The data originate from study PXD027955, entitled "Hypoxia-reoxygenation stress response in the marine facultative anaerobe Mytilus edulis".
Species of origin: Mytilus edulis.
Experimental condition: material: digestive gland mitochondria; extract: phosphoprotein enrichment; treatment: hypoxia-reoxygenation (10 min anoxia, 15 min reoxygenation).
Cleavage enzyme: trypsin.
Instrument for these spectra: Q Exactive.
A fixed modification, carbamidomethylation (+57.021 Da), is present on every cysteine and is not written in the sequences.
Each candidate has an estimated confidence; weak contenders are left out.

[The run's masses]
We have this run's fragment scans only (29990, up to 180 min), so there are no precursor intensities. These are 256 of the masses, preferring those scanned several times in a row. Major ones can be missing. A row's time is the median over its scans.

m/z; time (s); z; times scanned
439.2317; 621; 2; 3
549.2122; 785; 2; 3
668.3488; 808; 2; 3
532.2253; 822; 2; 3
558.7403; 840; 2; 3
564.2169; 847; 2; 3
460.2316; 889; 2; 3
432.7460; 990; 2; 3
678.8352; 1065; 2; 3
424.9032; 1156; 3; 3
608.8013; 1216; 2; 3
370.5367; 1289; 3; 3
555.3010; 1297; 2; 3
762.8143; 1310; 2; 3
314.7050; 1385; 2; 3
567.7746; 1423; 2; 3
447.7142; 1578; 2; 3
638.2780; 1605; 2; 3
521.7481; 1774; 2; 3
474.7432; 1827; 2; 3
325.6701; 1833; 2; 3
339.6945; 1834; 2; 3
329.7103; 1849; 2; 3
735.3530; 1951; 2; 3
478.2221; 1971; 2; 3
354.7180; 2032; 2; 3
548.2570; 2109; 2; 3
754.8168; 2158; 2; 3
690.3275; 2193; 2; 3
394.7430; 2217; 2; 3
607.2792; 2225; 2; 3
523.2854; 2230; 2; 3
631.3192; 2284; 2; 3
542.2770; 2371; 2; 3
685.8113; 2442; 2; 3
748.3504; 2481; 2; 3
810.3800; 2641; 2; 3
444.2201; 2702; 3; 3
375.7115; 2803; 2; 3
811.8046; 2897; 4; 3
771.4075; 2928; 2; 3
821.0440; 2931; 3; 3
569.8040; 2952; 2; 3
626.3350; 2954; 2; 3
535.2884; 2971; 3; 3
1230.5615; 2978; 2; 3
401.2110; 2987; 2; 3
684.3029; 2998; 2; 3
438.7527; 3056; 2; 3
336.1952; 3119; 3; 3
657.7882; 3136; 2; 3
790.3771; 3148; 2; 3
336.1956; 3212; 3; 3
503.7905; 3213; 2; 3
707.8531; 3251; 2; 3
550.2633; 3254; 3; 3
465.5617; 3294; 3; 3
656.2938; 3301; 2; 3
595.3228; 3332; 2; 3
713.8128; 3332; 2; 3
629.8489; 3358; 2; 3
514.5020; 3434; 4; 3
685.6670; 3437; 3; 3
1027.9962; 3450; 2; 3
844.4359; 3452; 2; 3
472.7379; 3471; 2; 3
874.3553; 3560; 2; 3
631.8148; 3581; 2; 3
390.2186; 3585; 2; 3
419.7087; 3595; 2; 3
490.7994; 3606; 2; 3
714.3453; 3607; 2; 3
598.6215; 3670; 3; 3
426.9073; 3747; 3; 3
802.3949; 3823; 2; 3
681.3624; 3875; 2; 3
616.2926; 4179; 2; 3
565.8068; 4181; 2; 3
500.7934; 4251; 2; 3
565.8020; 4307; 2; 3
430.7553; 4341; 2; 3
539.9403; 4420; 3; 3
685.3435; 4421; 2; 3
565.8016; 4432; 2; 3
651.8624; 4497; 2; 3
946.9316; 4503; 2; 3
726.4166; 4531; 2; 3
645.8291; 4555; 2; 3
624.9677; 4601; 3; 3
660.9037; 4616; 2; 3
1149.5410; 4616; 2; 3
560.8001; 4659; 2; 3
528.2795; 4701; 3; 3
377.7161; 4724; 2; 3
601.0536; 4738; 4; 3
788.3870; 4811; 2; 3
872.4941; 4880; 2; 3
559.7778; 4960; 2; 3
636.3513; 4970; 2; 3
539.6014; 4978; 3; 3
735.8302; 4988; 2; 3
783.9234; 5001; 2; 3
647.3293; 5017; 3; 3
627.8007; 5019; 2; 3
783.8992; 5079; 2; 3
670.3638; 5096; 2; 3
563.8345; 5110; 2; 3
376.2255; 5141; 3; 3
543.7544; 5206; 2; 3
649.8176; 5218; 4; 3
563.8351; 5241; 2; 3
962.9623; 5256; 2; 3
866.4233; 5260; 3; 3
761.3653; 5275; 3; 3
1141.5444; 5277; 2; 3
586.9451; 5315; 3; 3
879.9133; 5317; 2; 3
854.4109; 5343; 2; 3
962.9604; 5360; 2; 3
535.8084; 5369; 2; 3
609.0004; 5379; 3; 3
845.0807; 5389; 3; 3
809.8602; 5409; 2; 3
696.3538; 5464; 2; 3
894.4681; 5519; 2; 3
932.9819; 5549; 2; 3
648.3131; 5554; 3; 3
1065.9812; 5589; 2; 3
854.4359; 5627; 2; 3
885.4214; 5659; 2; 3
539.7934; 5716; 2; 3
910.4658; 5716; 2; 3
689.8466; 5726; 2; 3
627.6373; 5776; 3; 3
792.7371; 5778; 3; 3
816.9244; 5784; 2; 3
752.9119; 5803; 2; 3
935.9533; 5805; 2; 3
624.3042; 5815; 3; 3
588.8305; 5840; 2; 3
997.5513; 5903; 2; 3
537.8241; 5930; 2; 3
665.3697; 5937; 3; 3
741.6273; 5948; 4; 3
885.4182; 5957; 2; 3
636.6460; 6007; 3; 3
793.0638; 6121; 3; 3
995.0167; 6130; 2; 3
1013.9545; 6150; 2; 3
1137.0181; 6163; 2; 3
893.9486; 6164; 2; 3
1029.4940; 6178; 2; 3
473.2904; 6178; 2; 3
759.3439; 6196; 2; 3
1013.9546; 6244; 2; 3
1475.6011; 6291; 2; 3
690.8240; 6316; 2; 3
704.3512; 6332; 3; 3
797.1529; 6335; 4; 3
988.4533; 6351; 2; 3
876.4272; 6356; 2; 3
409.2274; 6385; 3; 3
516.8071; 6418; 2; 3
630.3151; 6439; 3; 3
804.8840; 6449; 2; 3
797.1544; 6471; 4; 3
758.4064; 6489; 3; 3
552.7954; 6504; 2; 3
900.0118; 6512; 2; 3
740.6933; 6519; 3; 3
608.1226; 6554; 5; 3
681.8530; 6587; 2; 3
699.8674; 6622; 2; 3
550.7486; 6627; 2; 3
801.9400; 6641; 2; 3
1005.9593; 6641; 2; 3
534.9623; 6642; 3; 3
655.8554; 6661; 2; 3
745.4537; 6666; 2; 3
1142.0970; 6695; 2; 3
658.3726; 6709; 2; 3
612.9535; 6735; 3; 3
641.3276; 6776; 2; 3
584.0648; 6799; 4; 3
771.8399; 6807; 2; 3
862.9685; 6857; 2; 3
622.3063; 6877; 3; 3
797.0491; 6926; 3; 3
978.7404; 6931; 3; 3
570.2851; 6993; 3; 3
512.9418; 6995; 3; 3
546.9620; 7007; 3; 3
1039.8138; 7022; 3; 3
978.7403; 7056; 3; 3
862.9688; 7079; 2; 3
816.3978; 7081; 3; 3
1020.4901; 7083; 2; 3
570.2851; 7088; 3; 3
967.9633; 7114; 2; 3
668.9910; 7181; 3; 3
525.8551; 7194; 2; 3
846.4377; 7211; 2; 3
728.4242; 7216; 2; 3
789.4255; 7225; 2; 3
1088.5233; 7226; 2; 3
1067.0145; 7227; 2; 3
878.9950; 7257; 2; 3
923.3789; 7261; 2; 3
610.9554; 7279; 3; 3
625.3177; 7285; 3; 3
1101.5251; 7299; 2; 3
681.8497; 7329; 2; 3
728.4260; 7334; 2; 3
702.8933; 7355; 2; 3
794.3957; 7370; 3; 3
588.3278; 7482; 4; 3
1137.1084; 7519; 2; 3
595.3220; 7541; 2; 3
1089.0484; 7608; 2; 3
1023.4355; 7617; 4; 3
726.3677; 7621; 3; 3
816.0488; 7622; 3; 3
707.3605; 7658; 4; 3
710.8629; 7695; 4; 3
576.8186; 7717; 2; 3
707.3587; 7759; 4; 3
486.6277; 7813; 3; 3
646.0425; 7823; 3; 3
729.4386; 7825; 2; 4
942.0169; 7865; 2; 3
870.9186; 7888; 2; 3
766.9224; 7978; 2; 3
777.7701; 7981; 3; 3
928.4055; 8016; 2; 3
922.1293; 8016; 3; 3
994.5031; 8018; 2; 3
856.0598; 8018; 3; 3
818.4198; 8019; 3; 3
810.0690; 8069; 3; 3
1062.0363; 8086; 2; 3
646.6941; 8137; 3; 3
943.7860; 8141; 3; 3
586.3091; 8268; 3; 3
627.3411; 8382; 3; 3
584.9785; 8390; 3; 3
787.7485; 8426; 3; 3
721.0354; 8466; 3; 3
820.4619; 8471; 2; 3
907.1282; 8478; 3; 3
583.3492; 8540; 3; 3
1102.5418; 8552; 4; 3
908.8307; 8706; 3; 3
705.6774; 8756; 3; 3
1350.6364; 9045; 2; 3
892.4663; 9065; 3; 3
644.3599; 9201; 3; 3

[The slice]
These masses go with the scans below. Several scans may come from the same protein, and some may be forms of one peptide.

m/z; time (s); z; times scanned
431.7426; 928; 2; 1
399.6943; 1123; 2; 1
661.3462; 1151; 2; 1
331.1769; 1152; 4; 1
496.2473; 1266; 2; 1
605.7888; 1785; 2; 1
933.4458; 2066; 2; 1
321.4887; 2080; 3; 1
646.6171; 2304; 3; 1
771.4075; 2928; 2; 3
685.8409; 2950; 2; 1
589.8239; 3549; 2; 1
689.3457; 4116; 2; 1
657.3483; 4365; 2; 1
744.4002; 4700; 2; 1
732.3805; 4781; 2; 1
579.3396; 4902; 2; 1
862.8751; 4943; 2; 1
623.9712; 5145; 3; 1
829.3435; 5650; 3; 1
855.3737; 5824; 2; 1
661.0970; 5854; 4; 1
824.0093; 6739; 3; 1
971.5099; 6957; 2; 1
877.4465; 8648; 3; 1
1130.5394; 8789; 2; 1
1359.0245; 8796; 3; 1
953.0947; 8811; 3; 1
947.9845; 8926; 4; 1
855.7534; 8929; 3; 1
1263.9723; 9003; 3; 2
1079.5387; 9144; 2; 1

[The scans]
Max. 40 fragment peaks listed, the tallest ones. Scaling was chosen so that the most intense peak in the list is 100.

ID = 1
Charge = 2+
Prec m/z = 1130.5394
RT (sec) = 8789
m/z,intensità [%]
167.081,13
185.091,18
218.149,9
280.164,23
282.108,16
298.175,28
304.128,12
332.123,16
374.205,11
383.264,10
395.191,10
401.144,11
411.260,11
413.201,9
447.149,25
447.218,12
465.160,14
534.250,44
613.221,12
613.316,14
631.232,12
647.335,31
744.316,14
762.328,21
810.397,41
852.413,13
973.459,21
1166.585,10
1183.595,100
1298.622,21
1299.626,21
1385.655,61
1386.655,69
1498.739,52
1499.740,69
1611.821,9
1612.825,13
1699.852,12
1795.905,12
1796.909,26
What each peak is:
int PS-H2O 167.081
int PS 185.091
y2 218.149
int PSI-H2O 280.164
int PSI 298.175
b3-H2O 332.123
int PLY 374.205
int PSII 411.260
int DPSI 413.201
b4-H2O 447.149
y4 447.218
b4 465.160
y5 534.250
int PSIISD 613.316
b6-H2O 631.232
y6 647.335
b7-H2O 744.316
b7 762.328
y7 810.397
y8 973.459
y10 1183.595
y11 1298.622
y11 13C 1299.626
y12 1385.655
y12 13C 1386.655
y13 1498.739
y13 13C 1499.740
y14 1611.821
y14 13C 1612.825
y16 1795.905
ID: EGYDPSIISDPLYYLSNDAK
Probability correct: 99%
Close rivals: n/a

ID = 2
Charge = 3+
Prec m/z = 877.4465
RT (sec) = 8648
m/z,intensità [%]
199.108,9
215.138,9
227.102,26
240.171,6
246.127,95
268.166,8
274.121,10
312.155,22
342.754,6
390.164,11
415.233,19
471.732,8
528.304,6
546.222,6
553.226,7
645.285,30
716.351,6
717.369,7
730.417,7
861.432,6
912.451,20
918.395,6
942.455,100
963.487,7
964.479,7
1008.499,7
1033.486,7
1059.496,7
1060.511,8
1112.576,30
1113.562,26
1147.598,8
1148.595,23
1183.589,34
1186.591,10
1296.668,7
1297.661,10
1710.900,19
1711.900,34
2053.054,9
What each peak is:
int EP-CO 199.108
int EP 227.102
a2 246.127
int PGL 268.166
b2 274.121
int PVD 312.155
int PEY 390.164
int PGLF 415.233
y7++ 471.732
int PEYY 553.226
int PVDFGE 645.285
y5 716.351
b8 918.395
y7 942.455
y9 1112.576
y10 1183.589
y11 1296.668
y11 13C 1297.661
y15 1710.900
y15 13C 1711.900
ID: CLPVDFGEPGLFIAGIPEYYKDK selected as M+2
Probability correct: 90%
Close rivals: n/a

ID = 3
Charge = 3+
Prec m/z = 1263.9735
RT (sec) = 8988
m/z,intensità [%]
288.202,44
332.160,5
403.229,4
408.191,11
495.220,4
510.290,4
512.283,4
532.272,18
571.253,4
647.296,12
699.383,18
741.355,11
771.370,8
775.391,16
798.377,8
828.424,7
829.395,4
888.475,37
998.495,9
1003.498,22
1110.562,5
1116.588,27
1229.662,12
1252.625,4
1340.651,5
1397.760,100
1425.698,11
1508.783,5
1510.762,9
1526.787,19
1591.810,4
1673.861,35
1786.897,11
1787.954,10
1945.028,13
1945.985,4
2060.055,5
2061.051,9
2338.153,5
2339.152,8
What each peak is:
y2 288.202
int SPF 332.160
y3 403.229
int PFY 408.191
int SPFY 495.220
int PAILD 510.290
y4 532.272
int PFYY 571.253
y5 647.296
y12++ 699.383
int PFYYGL 741.355
b6 771.370
y6 775.391
y14-H2O++ 828.424
y7 888.475
b9 998.495
y8 1003.498
y9 1116.588
y10 1229.662
y12 1397.760
y13-H2O 1508.783
y13 1526.787
y28++ 1591.810
y14 1673.861
y31-NH3++ 1786.897
y17 1945.028
y18 2060.055
y18 13C 2061.051
y20 2338.153
y20 13C 2339.152
ID: ISPFYYGLGIQNVYDN[Deamidated]GTIFEPAILDIKDEDLR
Probability correct: 90%
Close rivals: n/a

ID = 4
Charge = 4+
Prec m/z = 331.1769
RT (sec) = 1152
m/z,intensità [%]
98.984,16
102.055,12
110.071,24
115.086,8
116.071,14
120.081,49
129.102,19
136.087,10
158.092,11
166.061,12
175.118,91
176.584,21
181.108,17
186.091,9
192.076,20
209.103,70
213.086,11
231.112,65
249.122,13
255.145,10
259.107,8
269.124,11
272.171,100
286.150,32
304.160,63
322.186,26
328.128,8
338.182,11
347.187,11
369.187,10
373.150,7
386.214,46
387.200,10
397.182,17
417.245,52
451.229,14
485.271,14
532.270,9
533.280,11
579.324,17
What each peak is:
imm. E 102.055
imm. H 110.071
y1-NH3 158.092
y1 175.118
a2 181.108
b2 209.103
int PD 213.086
y2-H2O 286.150
y2 304.160
b3 322.186
b6-H2O++ 338.182
b6++ 347.187
b7-NH3++ 387.200
y3 417.245
b4 451.229
int LEKN 485.271
y4 532.270
b5 579.324
ID: AHLEKNPDLER
Probability correct: 99%
Close rivals: n/a

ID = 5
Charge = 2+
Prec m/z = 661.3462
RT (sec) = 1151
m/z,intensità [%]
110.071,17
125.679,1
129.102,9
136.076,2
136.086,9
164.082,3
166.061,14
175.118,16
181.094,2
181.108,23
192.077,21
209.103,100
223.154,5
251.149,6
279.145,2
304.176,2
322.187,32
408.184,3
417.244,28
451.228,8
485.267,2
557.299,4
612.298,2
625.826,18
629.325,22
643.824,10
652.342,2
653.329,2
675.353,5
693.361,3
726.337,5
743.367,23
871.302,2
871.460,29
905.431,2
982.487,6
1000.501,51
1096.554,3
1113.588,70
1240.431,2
Same neutral mass as scan 4, in a different charge state and at about the same time. Shared peaks include scan 4's b2, b3, b4, y1 and y3.
What each peak is:
imm. H 110.071
y1 175.118
a2 181.108
b2 209.103
int HL-CO 223.154
int HL 251.149
b3-H2O 304.176
b3 322.187
y3 417.244
b4 451.228
int LEKN 485.267
y9++ 557.299
y5-NH3 612.298
y10++ 625.826
y5 629.325
precursor-H2O++ 652.342
b6-H2O 675.353
b6 693.361
y6-NH3 726.337
y6 743.367
y7 871.460
y8-H2O 982.487
y8 1000.501
y9-NH3 1096.554
y9 1113.588
ID: AHLEKNPDLER
Probability correct: 99%
Close rivals: n/a

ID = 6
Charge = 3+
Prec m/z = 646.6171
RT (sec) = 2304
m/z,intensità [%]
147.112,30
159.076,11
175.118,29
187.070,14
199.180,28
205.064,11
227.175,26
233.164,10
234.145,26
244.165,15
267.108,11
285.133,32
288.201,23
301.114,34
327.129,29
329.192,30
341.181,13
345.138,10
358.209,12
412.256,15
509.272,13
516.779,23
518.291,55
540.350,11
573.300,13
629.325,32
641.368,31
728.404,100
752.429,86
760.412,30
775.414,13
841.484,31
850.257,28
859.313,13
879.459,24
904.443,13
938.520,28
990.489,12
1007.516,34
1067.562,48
What each peak is:
y1 147.112
b2 205.064
y2 234.145
int EGN 301.114
y5 518.291
y6-H2O 629.325
y7 760.412
b7 850.257
ID: GM[Oxidation]TCHSCVNNIEGNISK selected as M+1
Probability correct: 90%
Close rivals: n/a

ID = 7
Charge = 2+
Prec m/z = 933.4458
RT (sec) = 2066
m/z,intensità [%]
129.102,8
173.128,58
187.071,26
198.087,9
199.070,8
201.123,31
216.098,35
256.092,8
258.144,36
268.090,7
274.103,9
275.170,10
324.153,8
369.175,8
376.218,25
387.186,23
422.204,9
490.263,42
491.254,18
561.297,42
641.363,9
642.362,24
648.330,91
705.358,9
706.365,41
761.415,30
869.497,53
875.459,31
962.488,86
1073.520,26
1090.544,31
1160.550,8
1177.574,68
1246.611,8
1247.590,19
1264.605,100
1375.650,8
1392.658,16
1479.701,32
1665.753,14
What each peak is:
y1-H2O 129.102
a2 173.128
int GE 187.071
int SQ-H2O 198.087
b2 201.123
int SQ 216.098
int GES-H2O 256.092
b3 258.144
int GES 274.103
y2 275.170
b4-H2O 369.175
y3 376.218
b4 387.186
y4 490.263
y5 561.297
y6 648.330
y7 761.415
y8 875.459
y9 962.488
y10-NH3 1073.520
y10 1090.544
y11-NH3 1160.550
y11 1177.574
y12-H2O 1246.611
y12-NH3 1247.590
y12 1264.605
y13-NH3 1375.650
y13 1392.658
y14 1479.701
y16 1665.753
ID: SLGESQSSQSNLSANTQK
Probability correct: 99%
Close rivals: n/a

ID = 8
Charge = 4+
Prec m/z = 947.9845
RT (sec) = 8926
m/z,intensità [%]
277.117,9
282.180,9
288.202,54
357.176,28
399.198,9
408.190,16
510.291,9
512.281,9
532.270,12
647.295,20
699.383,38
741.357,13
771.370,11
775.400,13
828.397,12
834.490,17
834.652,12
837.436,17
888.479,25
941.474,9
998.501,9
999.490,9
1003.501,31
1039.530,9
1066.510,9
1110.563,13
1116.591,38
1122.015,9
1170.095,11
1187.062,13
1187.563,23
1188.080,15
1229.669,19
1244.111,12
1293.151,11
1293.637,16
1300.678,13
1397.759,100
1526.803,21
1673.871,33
Relative to scan 3, this peptide measures about 0.99 Da lighter. The peaks in common include that scan's y7, y8, y9, y10, y12, y12++, y13 and y14.
What each peak is:
int FE 277.117
int PAI 282.180
y2 288.202
int PFY 408.190
int PAILD 510.291
y4 532.270
y5 647.295
y12++ 699.383
int PFYYGL 741.357
b6 771.370
y6 775.400
b7 828.397
y14++ 837.436
y7 888.479
b8 941.474
b9 998.501
y8 1003.501
y9 1116.591
y10 1229.669
y12 1397.759
y13 1526.803
y14 1673.871
ID: ISPFYYGLGIQNVYDNGTIFEPAILDIKDEDLR
Probability correct: 90%
Close rivals: n/a

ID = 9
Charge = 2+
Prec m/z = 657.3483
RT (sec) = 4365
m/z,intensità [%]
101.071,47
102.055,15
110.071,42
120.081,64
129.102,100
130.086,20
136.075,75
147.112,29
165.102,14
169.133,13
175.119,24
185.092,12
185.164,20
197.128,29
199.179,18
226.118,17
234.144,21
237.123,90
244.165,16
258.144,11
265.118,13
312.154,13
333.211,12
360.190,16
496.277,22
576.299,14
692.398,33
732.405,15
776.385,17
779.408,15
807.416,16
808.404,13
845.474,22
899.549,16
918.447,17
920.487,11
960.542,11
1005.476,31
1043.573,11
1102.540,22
What each peak is: nothing assigned
ID: no confident match

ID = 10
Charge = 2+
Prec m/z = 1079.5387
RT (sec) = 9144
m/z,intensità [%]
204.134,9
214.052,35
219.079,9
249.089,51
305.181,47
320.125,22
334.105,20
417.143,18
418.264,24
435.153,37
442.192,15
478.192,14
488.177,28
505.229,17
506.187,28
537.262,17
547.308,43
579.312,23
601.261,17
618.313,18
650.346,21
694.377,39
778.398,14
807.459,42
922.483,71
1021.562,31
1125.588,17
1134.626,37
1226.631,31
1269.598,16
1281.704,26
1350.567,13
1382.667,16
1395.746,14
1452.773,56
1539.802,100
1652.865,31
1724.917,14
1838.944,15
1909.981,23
What each peak is:
int M[Oxidation]A 219.079
b2 249.089
y3 305.181
b3 320.125
int M[Oxidation]AD 334.105
b4-H2O 417.143
y4 418.264
b4 435.153
b5-CH4SO 442.192
a5 478.192
b5-H2O 488.177
int DLFE 505.229
b5 506.187
y5 547.308
b6-H2O 601.261
y6 694.377
y7 807.459
y8 922.483
y9 1021.562
y10 1134.626
y11 1281.704
y12 1395.746
y13 1452.773
y14 1539.802
y15 1652.865
y17 1838.944
y18 1909.981
ID: TM[Oxidation]ADALSGNFLVDLFEISAK
Probability correct: 99%
Close rivals: n/a

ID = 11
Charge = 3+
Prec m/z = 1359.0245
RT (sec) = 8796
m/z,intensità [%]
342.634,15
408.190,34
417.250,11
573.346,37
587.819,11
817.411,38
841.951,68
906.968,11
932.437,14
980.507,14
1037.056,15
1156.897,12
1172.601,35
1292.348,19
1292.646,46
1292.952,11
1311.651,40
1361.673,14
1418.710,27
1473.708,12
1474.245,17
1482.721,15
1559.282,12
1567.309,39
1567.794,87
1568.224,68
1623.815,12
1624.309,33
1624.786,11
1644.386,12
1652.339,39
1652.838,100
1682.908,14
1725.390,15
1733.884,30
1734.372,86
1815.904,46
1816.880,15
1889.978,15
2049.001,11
Against scan 3, this peptide measures about 285.15 Da heavier. Moved by the same mass, divided by the ion's charge: scan 3's y2 to 573.346 (y4 here), y4 to 817.411 (y6 here), y5 to 932.437 (y7 here), y12 to 1682.908 (y14 here), y12++ to 841.951 (y14++ here).
What each peak is:
int PFY 408.190
y4 573.346
y6 817.411
y14++ 841.951
y7 932.437
y20++ 1172.601
y22++ 1311.651
y24++ 1418.710
y25-H2O++ 1473.708
y25-NH3++ 1474.245
y25++ 1482.721
y27-NH3++ 1559.282
y27++ 1567.794
y28++ 1624.309
y29++ 1652.838
y14 1682.908
y30-H2O++ 1725.390
y30++ 1734.372
y31++ 1815.904
ID: ISPFYYGLGIQN[Deamidated]VYDNGTIFEPAILDIKDEDLRER
Probability correct: 55%
Close rivals: n/a

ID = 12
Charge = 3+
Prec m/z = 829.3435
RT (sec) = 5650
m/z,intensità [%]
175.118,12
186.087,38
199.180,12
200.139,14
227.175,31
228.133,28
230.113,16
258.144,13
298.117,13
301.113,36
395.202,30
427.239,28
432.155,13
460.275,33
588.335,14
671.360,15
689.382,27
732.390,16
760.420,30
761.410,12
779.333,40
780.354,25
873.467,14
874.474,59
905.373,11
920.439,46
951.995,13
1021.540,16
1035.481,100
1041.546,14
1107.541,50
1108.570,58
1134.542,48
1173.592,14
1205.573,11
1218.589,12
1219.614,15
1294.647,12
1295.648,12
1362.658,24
What each peak is:
b2 186.087
int TQ 230.113
y2-H2O 258.144
b3 301.113
b4 432.155
y4 460.275
y5 588.335
y6-H2O 671.360
y6 689.382
y7 760.420
y14-NH3++ 780.354
y8 920.439
y9 1035.481
y10 1134.542
y11 1205.573
ID: NADMSEDM[Oxidation]QQDAVDCATQALEK
Probability correct: 90%
Close rivals: NADM[Oxidation]SEDMQQDAVDCATQALEK 5%
The peaks do not settle the modification site.

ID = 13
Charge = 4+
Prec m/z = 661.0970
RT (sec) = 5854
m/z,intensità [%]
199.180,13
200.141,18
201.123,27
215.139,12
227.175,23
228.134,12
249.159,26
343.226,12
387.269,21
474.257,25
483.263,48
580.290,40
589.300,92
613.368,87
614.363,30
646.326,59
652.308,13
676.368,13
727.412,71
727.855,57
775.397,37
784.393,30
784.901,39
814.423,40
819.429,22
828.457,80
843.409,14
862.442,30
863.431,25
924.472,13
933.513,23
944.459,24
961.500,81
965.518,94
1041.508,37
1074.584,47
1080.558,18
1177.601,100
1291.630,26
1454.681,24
What each peak is:
int II-CO 199.180
int SL 201.123
int II 227.175
y3 387.269
y8-H2O++ 474.257
y8++ 483.263
y10-H2O++ 580.290
y10++ 589.300
y5 613.368
b6 614.363
y11++ 646.326
y6 727.412
y12++ 727.855
y13-H2O++ 775.397
y13++ 784.393
y13++ 13C 784.901
b8 814.423
y7 828.457
b9-NH3 944.459
b9 961.500
y8 965.518
b10 1074.584
y9 1080.558
y10 1177.601
y11 1291.630
y12 1454.681
ID: VSLADKEAFIIYNPDHTNPEVLR
Probability correct: 99%
Close rivals: n/a

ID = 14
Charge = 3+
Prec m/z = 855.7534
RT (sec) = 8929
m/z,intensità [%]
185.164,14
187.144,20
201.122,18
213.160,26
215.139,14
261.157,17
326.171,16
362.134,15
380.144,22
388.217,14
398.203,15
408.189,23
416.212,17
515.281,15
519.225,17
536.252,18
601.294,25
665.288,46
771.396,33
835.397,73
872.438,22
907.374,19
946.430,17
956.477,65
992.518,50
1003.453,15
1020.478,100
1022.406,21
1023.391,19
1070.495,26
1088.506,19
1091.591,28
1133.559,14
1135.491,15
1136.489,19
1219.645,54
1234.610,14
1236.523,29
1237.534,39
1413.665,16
What each peak is:
int LV-CO 185.164
int TI-CO 187.144
int SL 201.122
int LV 213.160
int TI 215.139
y2 261.157
a5 388.217
b5-H2O 398.203
y3 408.189
b5 416.212
b6 515.281
y4-NH3 519.225
y4 536.252
y5-CH4SO 601.294
y5 665.288
y7-CH4SO 771.396
y7 835.397
b9 872.438
y8-NH3 946.430
y9-CH4SO 956.477
y9-NH3 1003.453
y9 1020.478
b11-H2O 1070.495
b11 1088.506
y10 1133.559
y11 1234.610
b14-H2O 1413.665
ID: AGSSLVDLESELETIGQGIEQM[Oxidation]NK selected as M+1
Probability correct: 99%
Close rivals: n/a

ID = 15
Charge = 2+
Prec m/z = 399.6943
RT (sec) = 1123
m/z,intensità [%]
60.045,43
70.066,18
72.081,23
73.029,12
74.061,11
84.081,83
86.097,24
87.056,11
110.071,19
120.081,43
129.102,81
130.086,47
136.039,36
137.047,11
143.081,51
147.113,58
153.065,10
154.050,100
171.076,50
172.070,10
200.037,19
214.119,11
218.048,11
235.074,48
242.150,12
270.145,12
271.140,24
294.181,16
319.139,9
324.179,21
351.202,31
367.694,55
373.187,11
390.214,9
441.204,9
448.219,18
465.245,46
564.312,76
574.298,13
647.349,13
What each peak is:
a1 60.045
imm. V 72.081
imm. K-NH3 84.081
imm. N 87.056
imm. F 120.081
y1-H2O 129.102
y1-NH3 130.086
y1 147.113
b2-CH4SO 171.076
b2 235.074
b3-CH4SO 270.145
int VNG 271.140
y2 294.181
int NGF 319.139
y3 351.202
precursor-CH4SO++ 367.694
y4-NH3 448.219
y4 465.245
y5 564.312
y6-CH4SO 647.349
ID: SM[Oxidation]VNGFK
Probability correct: 99%
Close rivals: n/a

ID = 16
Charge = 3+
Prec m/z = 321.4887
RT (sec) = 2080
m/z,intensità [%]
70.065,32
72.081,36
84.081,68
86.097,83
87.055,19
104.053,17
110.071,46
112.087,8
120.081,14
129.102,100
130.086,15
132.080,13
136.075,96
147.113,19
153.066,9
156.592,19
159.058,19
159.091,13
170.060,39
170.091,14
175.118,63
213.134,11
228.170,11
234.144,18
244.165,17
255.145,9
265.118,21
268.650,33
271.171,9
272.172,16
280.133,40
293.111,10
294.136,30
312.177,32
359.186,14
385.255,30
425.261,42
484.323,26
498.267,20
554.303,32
What each peak is:
imm. L/I 86.097
a1 87.055
imm. M 104.053
imm. H 110.071
imm. R-NH3 112.087
imm. Y 136.075
y2++ 156.592
y1 175.118
y3++ 213.134
int YE-CO 265.118
y4-H2O++ 268.650
int YE 293.111
y2 312.177
y5++ 359.186
y3 425.261
y4 554.303
ID: NMYELHR
Probability correct: 99%
Close rivals: n/a

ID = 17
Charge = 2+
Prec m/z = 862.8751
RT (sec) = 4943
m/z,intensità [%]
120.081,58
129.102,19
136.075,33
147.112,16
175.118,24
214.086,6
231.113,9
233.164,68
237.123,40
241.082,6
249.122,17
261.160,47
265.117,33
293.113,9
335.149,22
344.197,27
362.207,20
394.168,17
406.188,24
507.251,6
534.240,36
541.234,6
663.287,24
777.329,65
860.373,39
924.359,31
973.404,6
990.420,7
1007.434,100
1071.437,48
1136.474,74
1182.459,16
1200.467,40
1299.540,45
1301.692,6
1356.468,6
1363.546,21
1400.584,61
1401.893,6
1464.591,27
What each peak is:
imm. F 120.081
imm. Y 136.075
y1 175.118
int FT-H2O 231.113
a2 233.164
int TY-CO 237.123
int FT 249.122
b2 261.160
int TY 265.117
int YE 293.113
y2 335.149
b3-H2O 344.197
b3 362.207
y3 406.188
b4-H2O 507.251
y4 534.240
y5 663.287
y6 777.329
y7 924.359
y8-CH4SO 1007.434
y8 1071.437
y9-CH4SO 1136.474
y9-H2O 1182.459
y9 1200.467
y10-CH4SO 1299.540
y10 1363.546
y11-CH4SO 1400.584
y11 1464.591
ID: IFTYEFM[Oxidation]NEQACR
Probability correct: 99%
Close rivals: n/a

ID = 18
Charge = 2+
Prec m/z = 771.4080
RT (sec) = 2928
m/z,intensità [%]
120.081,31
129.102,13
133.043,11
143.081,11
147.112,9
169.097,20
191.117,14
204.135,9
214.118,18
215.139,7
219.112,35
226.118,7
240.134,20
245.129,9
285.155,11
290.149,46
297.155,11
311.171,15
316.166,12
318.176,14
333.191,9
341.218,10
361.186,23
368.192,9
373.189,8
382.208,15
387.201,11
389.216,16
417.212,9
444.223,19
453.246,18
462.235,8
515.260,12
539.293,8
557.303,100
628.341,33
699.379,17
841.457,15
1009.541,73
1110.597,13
What each peak is:
imm. F 120.081
y1-H2O 129.102
int AA 143.081
y1 147.112
int PA 169.097
a2 191.117
y2 204.135
int AAA 214.118
b2 219.112
int PAA 240.134
int AAAA 285.155
b3 290.149
int PAAG 297.155
int PAAA 311.171
y4 318.176
a4 333.191
b4 361.186
int PAAAA 382.208
y5 389.216
int PAAAAA 453.246
b6-H2O 515.260
y7 557.303
y8 628.341
y9 699.379
y11 841.457
y13 1009.541
y14 1110.597
ID: FAAAATPAAAAAPAAGGGK
Probability correct: 99%
Close rivals: n/a

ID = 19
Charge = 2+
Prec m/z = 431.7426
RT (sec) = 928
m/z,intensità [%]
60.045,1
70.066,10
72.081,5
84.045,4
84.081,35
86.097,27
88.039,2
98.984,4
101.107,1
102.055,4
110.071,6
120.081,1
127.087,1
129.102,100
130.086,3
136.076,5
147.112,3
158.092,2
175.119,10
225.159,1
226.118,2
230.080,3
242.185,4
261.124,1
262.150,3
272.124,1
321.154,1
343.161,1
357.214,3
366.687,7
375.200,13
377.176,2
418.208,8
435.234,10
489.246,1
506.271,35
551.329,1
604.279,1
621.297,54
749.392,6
What each peak is:
imm. P 70.066
imm. K-NH3 84.081
imm. L/I 86.097
imm. D 88.039
imm. K 101.107
imm. Y 136.076
y1-NH3 158.092
y1 175.119
b2-NH3 225.159
b2 242.185
int PY 261.124
y2-NH3 321.154
b3 357.214
y6-NH3++ 366.687
y6++ 375.200
y3-NH3 418.208
y3 435.234
y4-NH3 489.246
y4 506.271
y5 621.297
y6 749.392
ID: LKDAPYR
Probability correct: 90%
Close rivals: n/a

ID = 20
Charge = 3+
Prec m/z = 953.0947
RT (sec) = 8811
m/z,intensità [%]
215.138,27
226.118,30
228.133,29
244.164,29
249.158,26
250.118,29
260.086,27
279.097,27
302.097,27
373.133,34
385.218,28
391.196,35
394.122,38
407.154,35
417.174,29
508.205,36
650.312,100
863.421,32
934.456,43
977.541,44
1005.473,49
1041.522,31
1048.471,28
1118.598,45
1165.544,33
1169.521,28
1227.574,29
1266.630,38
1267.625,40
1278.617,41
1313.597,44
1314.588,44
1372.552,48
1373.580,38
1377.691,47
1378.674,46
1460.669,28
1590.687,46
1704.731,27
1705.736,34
What each peak is:
b4 373.133
y5 650.312
y17++ 1048.471
y11 1313.597
y12 1460.669
y14 1704.731
y14 13C 1705.736
ID: AADDYLLN[Deamidated]YLDEFSGDKFEPNYEK
Probability correct: 45%
Close rivals: n/a

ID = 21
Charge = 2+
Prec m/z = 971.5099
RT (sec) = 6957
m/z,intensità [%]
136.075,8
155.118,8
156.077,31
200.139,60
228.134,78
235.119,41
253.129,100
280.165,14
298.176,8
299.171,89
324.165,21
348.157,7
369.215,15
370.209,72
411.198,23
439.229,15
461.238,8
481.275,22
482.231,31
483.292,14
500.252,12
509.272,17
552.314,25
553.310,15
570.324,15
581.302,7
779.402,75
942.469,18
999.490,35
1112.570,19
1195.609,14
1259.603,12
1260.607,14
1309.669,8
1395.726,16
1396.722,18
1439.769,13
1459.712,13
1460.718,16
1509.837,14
What each peak is:
imm. Y 136.075
y1 156.077
a2 200.139
b2 228.134
y2-H2O 235.119
y2 253.129
int PTV-H2O 280.165
int PTV 298.176
b3 299.171
y3 324.165
int SLM[Oxidation] 348.157
int PTVA 369.215
b4 370.209
y4 411.198
int YPTV 461.238
y5 482.231
b5 483.292
y10++ 500.252
b6-H2O 552.314
b6 570.324
y6 581.302
y8 779.402
y9 942.469
y10 999.490
y11 1112.570
y12-CH4SO 1195.609
y12 1259.603
y12 13C 1260.607
y14-CH4SO 1395.726
y14-CH4SO 13C 1396.722
y14 1459.712
y14 13C 1460.718
ID: NIAALSLM[Oxidation]IGYPTVASAPH
Probability correct: 99%
Close rivals: n/a

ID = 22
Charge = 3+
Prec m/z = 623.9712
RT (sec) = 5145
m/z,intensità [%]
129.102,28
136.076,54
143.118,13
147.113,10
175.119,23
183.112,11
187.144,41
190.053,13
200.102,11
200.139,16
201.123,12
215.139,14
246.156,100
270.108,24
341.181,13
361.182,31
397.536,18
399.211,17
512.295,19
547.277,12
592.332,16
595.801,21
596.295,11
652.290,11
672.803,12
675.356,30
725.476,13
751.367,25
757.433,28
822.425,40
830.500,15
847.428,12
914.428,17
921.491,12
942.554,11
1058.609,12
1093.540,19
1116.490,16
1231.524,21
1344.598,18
What each peak is: nothing assigned
ID: unidentified

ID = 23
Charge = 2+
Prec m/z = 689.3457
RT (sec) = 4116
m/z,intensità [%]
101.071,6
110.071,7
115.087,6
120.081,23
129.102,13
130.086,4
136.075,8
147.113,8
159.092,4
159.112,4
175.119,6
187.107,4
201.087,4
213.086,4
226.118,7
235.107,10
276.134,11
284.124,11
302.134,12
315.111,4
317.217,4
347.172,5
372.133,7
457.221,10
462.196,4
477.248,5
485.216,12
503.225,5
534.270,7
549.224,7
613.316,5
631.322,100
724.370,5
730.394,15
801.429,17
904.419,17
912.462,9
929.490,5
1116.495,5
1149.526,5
What each peak is:
imm. Q 101.071
imm. F 120.081
y1-H2O 129.102
y1-NH3 130.086
y1 147.113
a2 159.112
b2 187.107
int FQ 276.134
b3-H2O 284.124
b3 302.134
int PGC 315.111
y3 317.217
int FQA 347.172
int PGCG 372.133
int DFQA 462.196
y4 477.248
int PGCGL 485.216
y5 534.270
y6 631.322
y7 730.394
y8 801.429
y9-NH3 912.462
y9 929.490
ID: VSDFQAVPGCGLK
Probability correct: 99%
Close rivals: n/a

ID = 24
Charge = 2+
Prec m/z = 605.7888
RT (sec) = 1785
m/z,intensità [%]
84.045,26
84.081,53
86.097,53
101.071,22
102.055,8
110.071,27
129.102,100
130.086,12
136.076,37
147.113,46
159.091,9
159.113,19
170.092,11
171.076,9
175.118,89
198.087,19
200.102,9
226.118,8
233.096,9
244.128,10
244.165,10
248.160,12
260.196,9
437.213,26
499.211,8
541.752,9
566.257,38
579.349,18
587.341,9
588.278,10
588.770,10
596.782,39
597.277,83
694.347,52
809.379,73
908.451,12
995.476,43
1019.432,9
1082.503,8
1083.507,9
What each peak is:
imm. E-H2O 84.045
imm. K-NH3 84.081
a1 101.071
imm. E 102.055
y1 175.118
b2-H2O 198.087
int DK 244.128
y3 437.213
b5-H2O 499.211
y9++ 541.752
y4 566.257
precursor-H2O++ 596.782
precursor-NH3++ 597.277
y5 694.347
y6 809.379
y7 908.451
y8 995.476
b9-NH3 1019.432
y9 1082.503
y9 13C 1083.507
ID: QSSVDKEFDR
Probability correct: 99%
Close rivals: n/a

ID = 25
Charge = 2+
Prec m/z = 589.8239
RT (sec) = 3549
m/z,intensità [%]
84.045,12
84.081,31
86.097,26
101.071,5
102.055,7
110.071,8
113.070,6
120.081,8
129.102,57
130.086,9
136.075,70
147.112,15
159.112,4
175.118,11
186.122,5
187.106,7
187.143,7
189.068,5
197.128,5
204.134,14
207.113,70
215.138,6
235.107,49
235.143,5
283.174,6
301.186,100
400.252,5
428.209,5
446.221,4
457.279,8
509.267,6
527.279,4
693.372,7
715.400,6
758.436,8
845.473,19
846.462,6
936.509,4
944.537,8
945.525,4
What each peak is:
imm. K-NH3 84.081
imm. L/I 86.097
y1-H2O 129.102
y1-NH3 130.086
imm. Y 136.075
y1 147.112
y2-H2O 186.122
y2-NH3 187.106
int TI-CO 187.143
int VP 197.128
y2 204.134
a2 207.113
int TI 215.138
b2 235.107
y3-H2O 283.174
y3 301.186
y4 400.252
y5 457.279
y8 758.436
y9 845.473
y10 944.537
ID: AYVSSTIGVPGK
Probability correct: 99%
Close rivals: n/a

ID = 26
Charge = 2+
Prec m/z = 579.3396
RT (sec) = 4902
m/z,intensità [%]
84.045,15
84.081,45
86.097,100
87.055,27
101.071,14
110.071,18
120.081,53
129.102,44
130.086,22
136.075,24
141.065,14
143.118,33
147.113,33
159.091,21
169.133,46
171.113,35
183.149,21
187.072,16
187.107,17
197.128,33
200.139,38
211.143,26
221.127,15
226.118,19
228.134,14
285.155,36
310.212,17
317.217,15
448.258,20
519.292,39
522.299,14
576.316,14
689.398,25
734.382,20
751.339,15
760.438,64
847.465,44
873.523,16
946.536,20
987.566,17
What each peak is:
imm. Q-NH3 84.045
imm. K-NH3 84.081
imm. L/I 86.097
imm. N 87.055
imm. Q 101.071
y1-H2O 129.102
y1-NH3 130.086
a2 143.118
y1 147.113
b2 171.113
b3 285.155
y3 317.217
y4 448.258
y5 576.316
y6 689.398
y7 760.438
y8 873.523
y9 987.566
ID: VANIALQMGLK
Probability correct: 99%
Close rivals: n/a

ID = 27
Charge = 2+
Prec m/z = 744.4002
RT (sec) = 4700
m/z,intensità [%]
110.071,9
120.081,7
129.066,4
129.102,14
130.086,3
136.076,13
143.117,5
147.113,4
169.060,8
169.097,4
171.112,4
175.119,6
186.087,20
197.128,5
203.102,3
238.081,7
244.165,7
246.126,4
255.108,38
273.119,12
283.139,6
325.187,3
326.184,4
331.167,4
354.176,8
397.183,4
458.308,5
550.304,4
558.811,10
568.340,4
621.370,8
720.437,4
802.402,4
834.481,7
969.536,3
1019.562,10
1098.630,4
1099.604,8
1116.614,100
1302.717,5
What each peak is:
imm. Y 136.076
int GI-CO 143.117
b2-NH3 169.060
int GI 171.112
y1 175.119
b2 186.087
int VP 197.128
b3-H2O 255.108
b3 273.119
int PGQ 283.139
b4-H2O 354.176
int PGQN 397.183
y4 458.308
y10++ 558.811
y5 621.370
y6 720.437
y7 834.481
y9 1019.562
y10 1116.614
y12 1302.717
ID: GQSVPGQNVYGILR
Probability correct: 99%
Close rivals: n/a

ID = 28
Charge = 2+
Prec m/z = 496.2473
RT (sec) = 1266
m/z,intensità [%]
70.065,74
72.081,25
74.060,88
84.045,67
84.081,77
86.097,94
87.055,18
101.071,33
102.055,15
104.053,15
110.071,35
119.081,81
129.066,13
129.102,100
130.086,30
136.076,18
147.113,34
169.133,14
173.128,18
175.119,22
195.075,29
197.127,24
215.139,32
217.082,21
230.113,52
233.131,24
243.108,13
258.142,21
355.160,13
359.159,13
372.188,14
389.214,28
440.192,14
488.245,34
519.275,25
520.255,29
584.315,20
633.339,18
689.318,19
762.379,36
What each peak is:
a1 74.060
imm. E-H2O 84.045
imm. K-NH3 84.081
imm. L/I 86.097
imm. N 87.055
imm. Q 101.071
imm. E 102.055
imm. M 104.053
y1-H2O 129.102
y1-NH3 130.086
y1 147.113
b2 230.113
y2-NH3 258.142
b3 359.159
y3-NH3 372.188
y3 389.214
y4 520.255
y5 633.339
y6 762.379
ID: TQELMNQK
Probability correct: 99%
Close rivals: n/a

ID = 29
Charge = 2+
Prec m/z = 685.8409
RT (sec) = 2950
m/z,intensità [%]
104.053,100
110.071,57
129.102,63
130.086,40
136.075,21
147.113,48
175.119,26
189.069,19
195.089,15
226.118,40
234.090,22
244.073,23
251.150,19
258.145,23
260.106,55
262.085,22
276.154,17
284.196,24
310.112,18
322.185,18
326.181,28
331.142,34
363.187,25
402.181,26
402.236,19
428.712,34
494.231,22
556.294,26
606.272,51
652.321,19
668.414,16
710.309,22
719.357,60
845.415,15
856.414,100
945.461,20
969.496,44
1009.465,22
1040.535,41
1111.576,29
What each peak is:
imm. M 104.053
imm. H 110.071
y1-H2O 129.102
y1-NH3 130.086
y1 147.113
int GM 189.069
int LH 251.150
y2-H2O 258.145
b3 260.106
y2 276.154
int ALH 322.185
b4 331.142
y3 363.187
b5 402.181
y7++ 428.712
y10++ 556.294
y5 606.272
b7 652.321
y6 719.357
y7 856.414
y8 969.496
y9 1040.535
y10 1111.576
ID: AGMAALHLNESEK
Probability correct: 99%
Close rivals: n/a

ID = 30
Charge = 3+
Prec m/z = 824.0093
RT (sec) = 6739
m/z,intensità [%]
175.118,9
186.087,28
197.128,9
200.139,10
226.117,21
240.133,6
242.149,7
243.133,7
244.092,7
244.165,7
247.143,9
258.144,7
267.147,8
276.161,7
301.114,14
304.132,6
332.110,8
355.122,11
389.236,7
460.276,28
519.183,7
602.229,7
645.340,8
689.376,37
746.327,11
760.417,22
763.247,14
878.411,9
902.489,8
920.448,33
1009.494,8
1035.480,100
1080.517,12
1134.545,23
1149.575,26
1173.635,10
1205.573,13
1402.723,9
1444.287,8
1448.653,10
Compared with scan 12, the neutral mass is about 16.00 Da lighter. Shared peaks include scan 12's b3, y4, y6, y7, y8, y9, y10 and y11.
What each peak is:
b2 186.087
int LE 243.133
int QD 244.092
y2-H2O 258.144
b3 301.114
int SED 332.110
y3 389.236
y4 460.276
b5 519.183
y6 689.376
y7 760.417
b7 763.247
y8 920.448
y9 1035.480
y10 1134.545
y11 1205.573
y13 1448.653
ID: NADMSEDMQQDAVDCATQALEK
Probability correct: 99%
Close rivals: n/a

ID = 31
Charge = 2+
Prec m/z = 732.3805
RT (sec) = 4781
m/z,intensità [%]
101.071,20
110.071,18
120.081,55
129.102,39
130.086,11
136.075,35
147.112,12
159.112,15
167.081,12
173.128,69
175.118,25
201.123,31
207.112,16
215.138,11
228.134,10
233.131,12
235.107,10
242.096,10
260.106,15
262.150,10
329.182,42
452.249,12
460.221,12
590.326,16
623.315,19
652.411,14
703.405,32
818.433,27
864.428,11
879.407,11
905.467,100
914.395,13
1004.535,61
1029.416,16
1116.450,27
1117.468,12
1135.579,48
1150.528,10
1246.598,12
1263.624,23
What each peak is:
imm. Q 101.071
a2 173.128
y1 175.118
b2 201.123
int LT 215.138
int VQ 228.134
int QM 260.106
y2 262.150
b3 329.182
b4 460.221
y5 590.326
y11-H2O++ 623.315
y6 703.405
y7 818.433
y8 905.467
y9 1004.535
y10 1135.579
y11-NH3 1246.598
y11 1263.624
ID: TVQMVSDLTQVSR
Probability correct: 99%
Close rivals: n/a

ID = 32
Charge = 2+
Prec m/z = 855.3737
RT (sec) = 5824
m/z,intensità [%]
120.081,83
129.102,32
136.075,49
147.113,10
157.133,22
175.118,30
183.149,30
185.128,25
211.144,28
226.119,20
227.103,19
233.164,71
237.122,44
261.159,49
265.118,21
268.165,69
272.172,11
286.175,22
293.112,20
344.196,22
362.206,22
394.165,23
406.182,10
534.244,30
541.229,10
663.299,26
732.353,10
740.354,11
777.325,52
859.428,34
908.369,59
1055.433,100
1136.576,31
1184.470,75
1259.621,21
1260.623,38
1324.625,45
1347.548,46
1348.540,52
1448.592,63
What each peak is:
imm. F 120.081
imm. Y 136.075
y1 175.118
a2 233.164
int TY-CO 237.122
b2 261.159
int TY 265.118
int YE 293.112
b3-H2O 344.196
b3 362.206
y3 406.182
y4 534.244
int FTYE 541.229
y6 777.325
y7 908.369
y8 1055.433
y9 1184.470
y10 1347.548
y10 13C 1348.540
y11 1448.592
ID: IFTYEFMNEQACR selected as M+1
Probability correct: 99%
Close rivals: n/a

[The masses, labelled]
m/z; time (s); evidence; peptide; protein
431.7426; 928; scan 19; LKDAPYR; long-chain-fatty-acid--CoA ligase (A0A8S3R9D1)
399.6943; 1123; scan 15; SM[Oxidation]VNGFK; 60S acidic ribosomal protein P0 (A0A8S3RZZ6)
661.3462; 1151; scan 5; AHLEKNPDLER; 60S acidic ribosomal protein P0 (A0A8S3RZZ6)
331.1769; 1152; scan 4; AHLEKNPDLER; 60S acidic ribosomal protein P0 (A0A8S3RZZ6)
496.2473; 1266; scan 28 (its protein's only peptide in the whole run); TQELMNQK; TLDc domain-containing protein (A0A8S3V5Q3) (rests on one peptide)
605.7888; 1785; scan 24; QSSVDKEFDR; P-type Cu(+) transporter (A0A8S3Q6R1)
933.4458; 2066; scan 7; SLGESQSSQSNLSANTQK; DAB2 (A0A8S3PY17)
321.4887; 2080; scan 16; NMYELHR; Eukaryotic translation initiation factor 3 subunit F (A0A8S3QMD8)
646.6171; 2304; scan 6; GM[Oxidation]TCHSCVNNIEGNISK selected as M+1; P-type Cu(+) transporter (A0A8S3Q6R1)
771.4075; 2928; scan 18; FAAAATPAAAAAPAAGGGK; 60S acidic ribosomal protein P0 (A0A8S3RZZ6)
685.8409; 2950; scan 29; AGMAALHLNESEK; long-chain-fatty-acid--CoA ligase (A0A8S3R9D1)
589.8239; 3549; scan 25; AYVSSTIGVPGK; Eukaryotic translation initiation factor 3 subunit F (A0A8S3QMD8)
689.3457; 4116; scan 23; VSDFQAVPGCGLK; P-type Cu(+) transporter (A0A8S3Q6R1)
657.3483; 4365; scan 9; no label; -
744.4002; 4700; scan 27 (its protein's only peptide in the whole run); GQSVPGQNVYGILR; GPI-anchor transamidase component GPAA1 (A0A8S3S402) (rests on one peptide)
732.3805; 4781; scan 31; TVQMVSDLTQVSR; Eukaryotic translation initiation factor 3 subunit F (A0A8S3QMD8)
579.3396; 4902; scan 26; VANIALQMGLK; long-chain-fatty-acid--CoA ligase (A0A8S3R9D1)
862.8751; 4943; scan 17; IFTYEFM[Oxidation]NEQACR; long-chain-fatty-acid--CoA ligase (A0A8S3R9D1)
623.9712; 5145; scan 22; no label; -
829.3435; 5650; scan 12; NADMSEDM[Oxidation]QQDAVDCATQALEK (site uncertain); DYNLL (A0A8S3Q0J5)
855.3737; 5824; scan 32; IFTYEFMNEQACR selected as M+1; long-chain-fatty-acid--CoA ligase (A0A8S3R9D1)
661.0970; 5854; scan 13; VSLADKEAFIIYNPDHTNPEVLR; P-type Cu(+) transporter (A0A8S3Q6R1)
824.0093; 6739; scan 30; NADMSEDMQQDAVDCATQALEK; DYNLL (A0A8S3Q0J5)
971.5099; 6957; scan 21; NIAALSLM[Oxidation]IGYPTVASAPH; 60S acidic ribosomal protein P0 (A0A8S3RZZ6)
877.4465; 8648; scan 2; CLPVDFGEPGLFIAGIPEYYKDK selected as M+2; long-chain-fatty-acid--CoA ligase (A0A8S3R9D1)
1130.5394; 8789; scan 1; EGYDPSIISDPLYYLSNDAK; long-chain-fatty-acid--CoA ligase (A0A8S3R9D1)
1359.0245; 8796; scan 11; ISPFYYGLGIQN[Deamidated]VYDNGTIFEPAILDIKDEDLRER (uncertain); 60S acidic ribosomal protein P0 (A0A8S3RZZ6), if the peptide is right
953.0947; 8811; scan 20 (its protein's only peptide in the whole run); AADDYLLN[Deamidated]YLDEFSGDKFEPNYEK (only a guess); TLDc domain-containing protein (A0A8S3V5Q3), if the peptide is right (rests on one peptide)
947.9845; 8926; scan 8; ISPFYYGLGIQNVYDNGTIFEPAILDIKDEDLR; 60S acidic ribosomal protein P0 (A0A8S3RZZ6)
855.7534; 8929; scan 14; AGSSLVDLESELETIGQGIEQM[Oxidation]NK selected as M+1; DAB2 (A0A8S3PY17)
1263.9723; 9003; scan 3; ISPFYYGLGIQNVYDN[Deamidated]GTIFEPAILDIKDEDLR; 60S acidic ribosomal protein P0 (A0A8S3RZZ6)
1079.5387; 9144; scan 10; TM[Oxidation]ADALSGNFLVDLFEISAK; long-chain-fatty-acid--CoA ligase (A0A8S3R9D1)

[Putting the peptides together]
- Scans 1, 2, 10, 17, 19, 26, 29 and 32: 7 peptides of long-chain-fatty-acid--CoA ligase (MEDL_19201, A0A8S3R9D1). These scans cover residues 48-67, 81-104, 391-397, 403-425, 513-525 and 573-592 of its 610 residues.
- Scans 3, 4, 5, 8, 15, 18 and 21: 5 peptides of 60S acidic ribosomal protein P0 (MEDL_26391, A0A8S3RZZ6). These scans cover residues 67-77, 180-212, 221-246 and 275-293 of its 315 residues. Scan 11 may belong here too.
- Scans 6, 13, 23 and 24: 4 peptides of P-type Cu(+) transporter (MEDL_5641, A0A8S3Q6R1). These scans cover residues 235-257, 272-281, 379-395 and 1054-1066 of its 1473 residues.
- Scans 7 and 14: 2 peptides of DAB2 (MEDL_3082, A0A8S3PY17). These scans cover residues 258-281 and 725-742 of its 864 residues.
- Scans 16, 25 and 31: 3 peptides of Eukaryotic translation initiation factor 3 subunit F (MEDL_10729, A0A8S3QMD8). These scans cover residues 70-76, 130-141 and 177-189 of its 272 residues.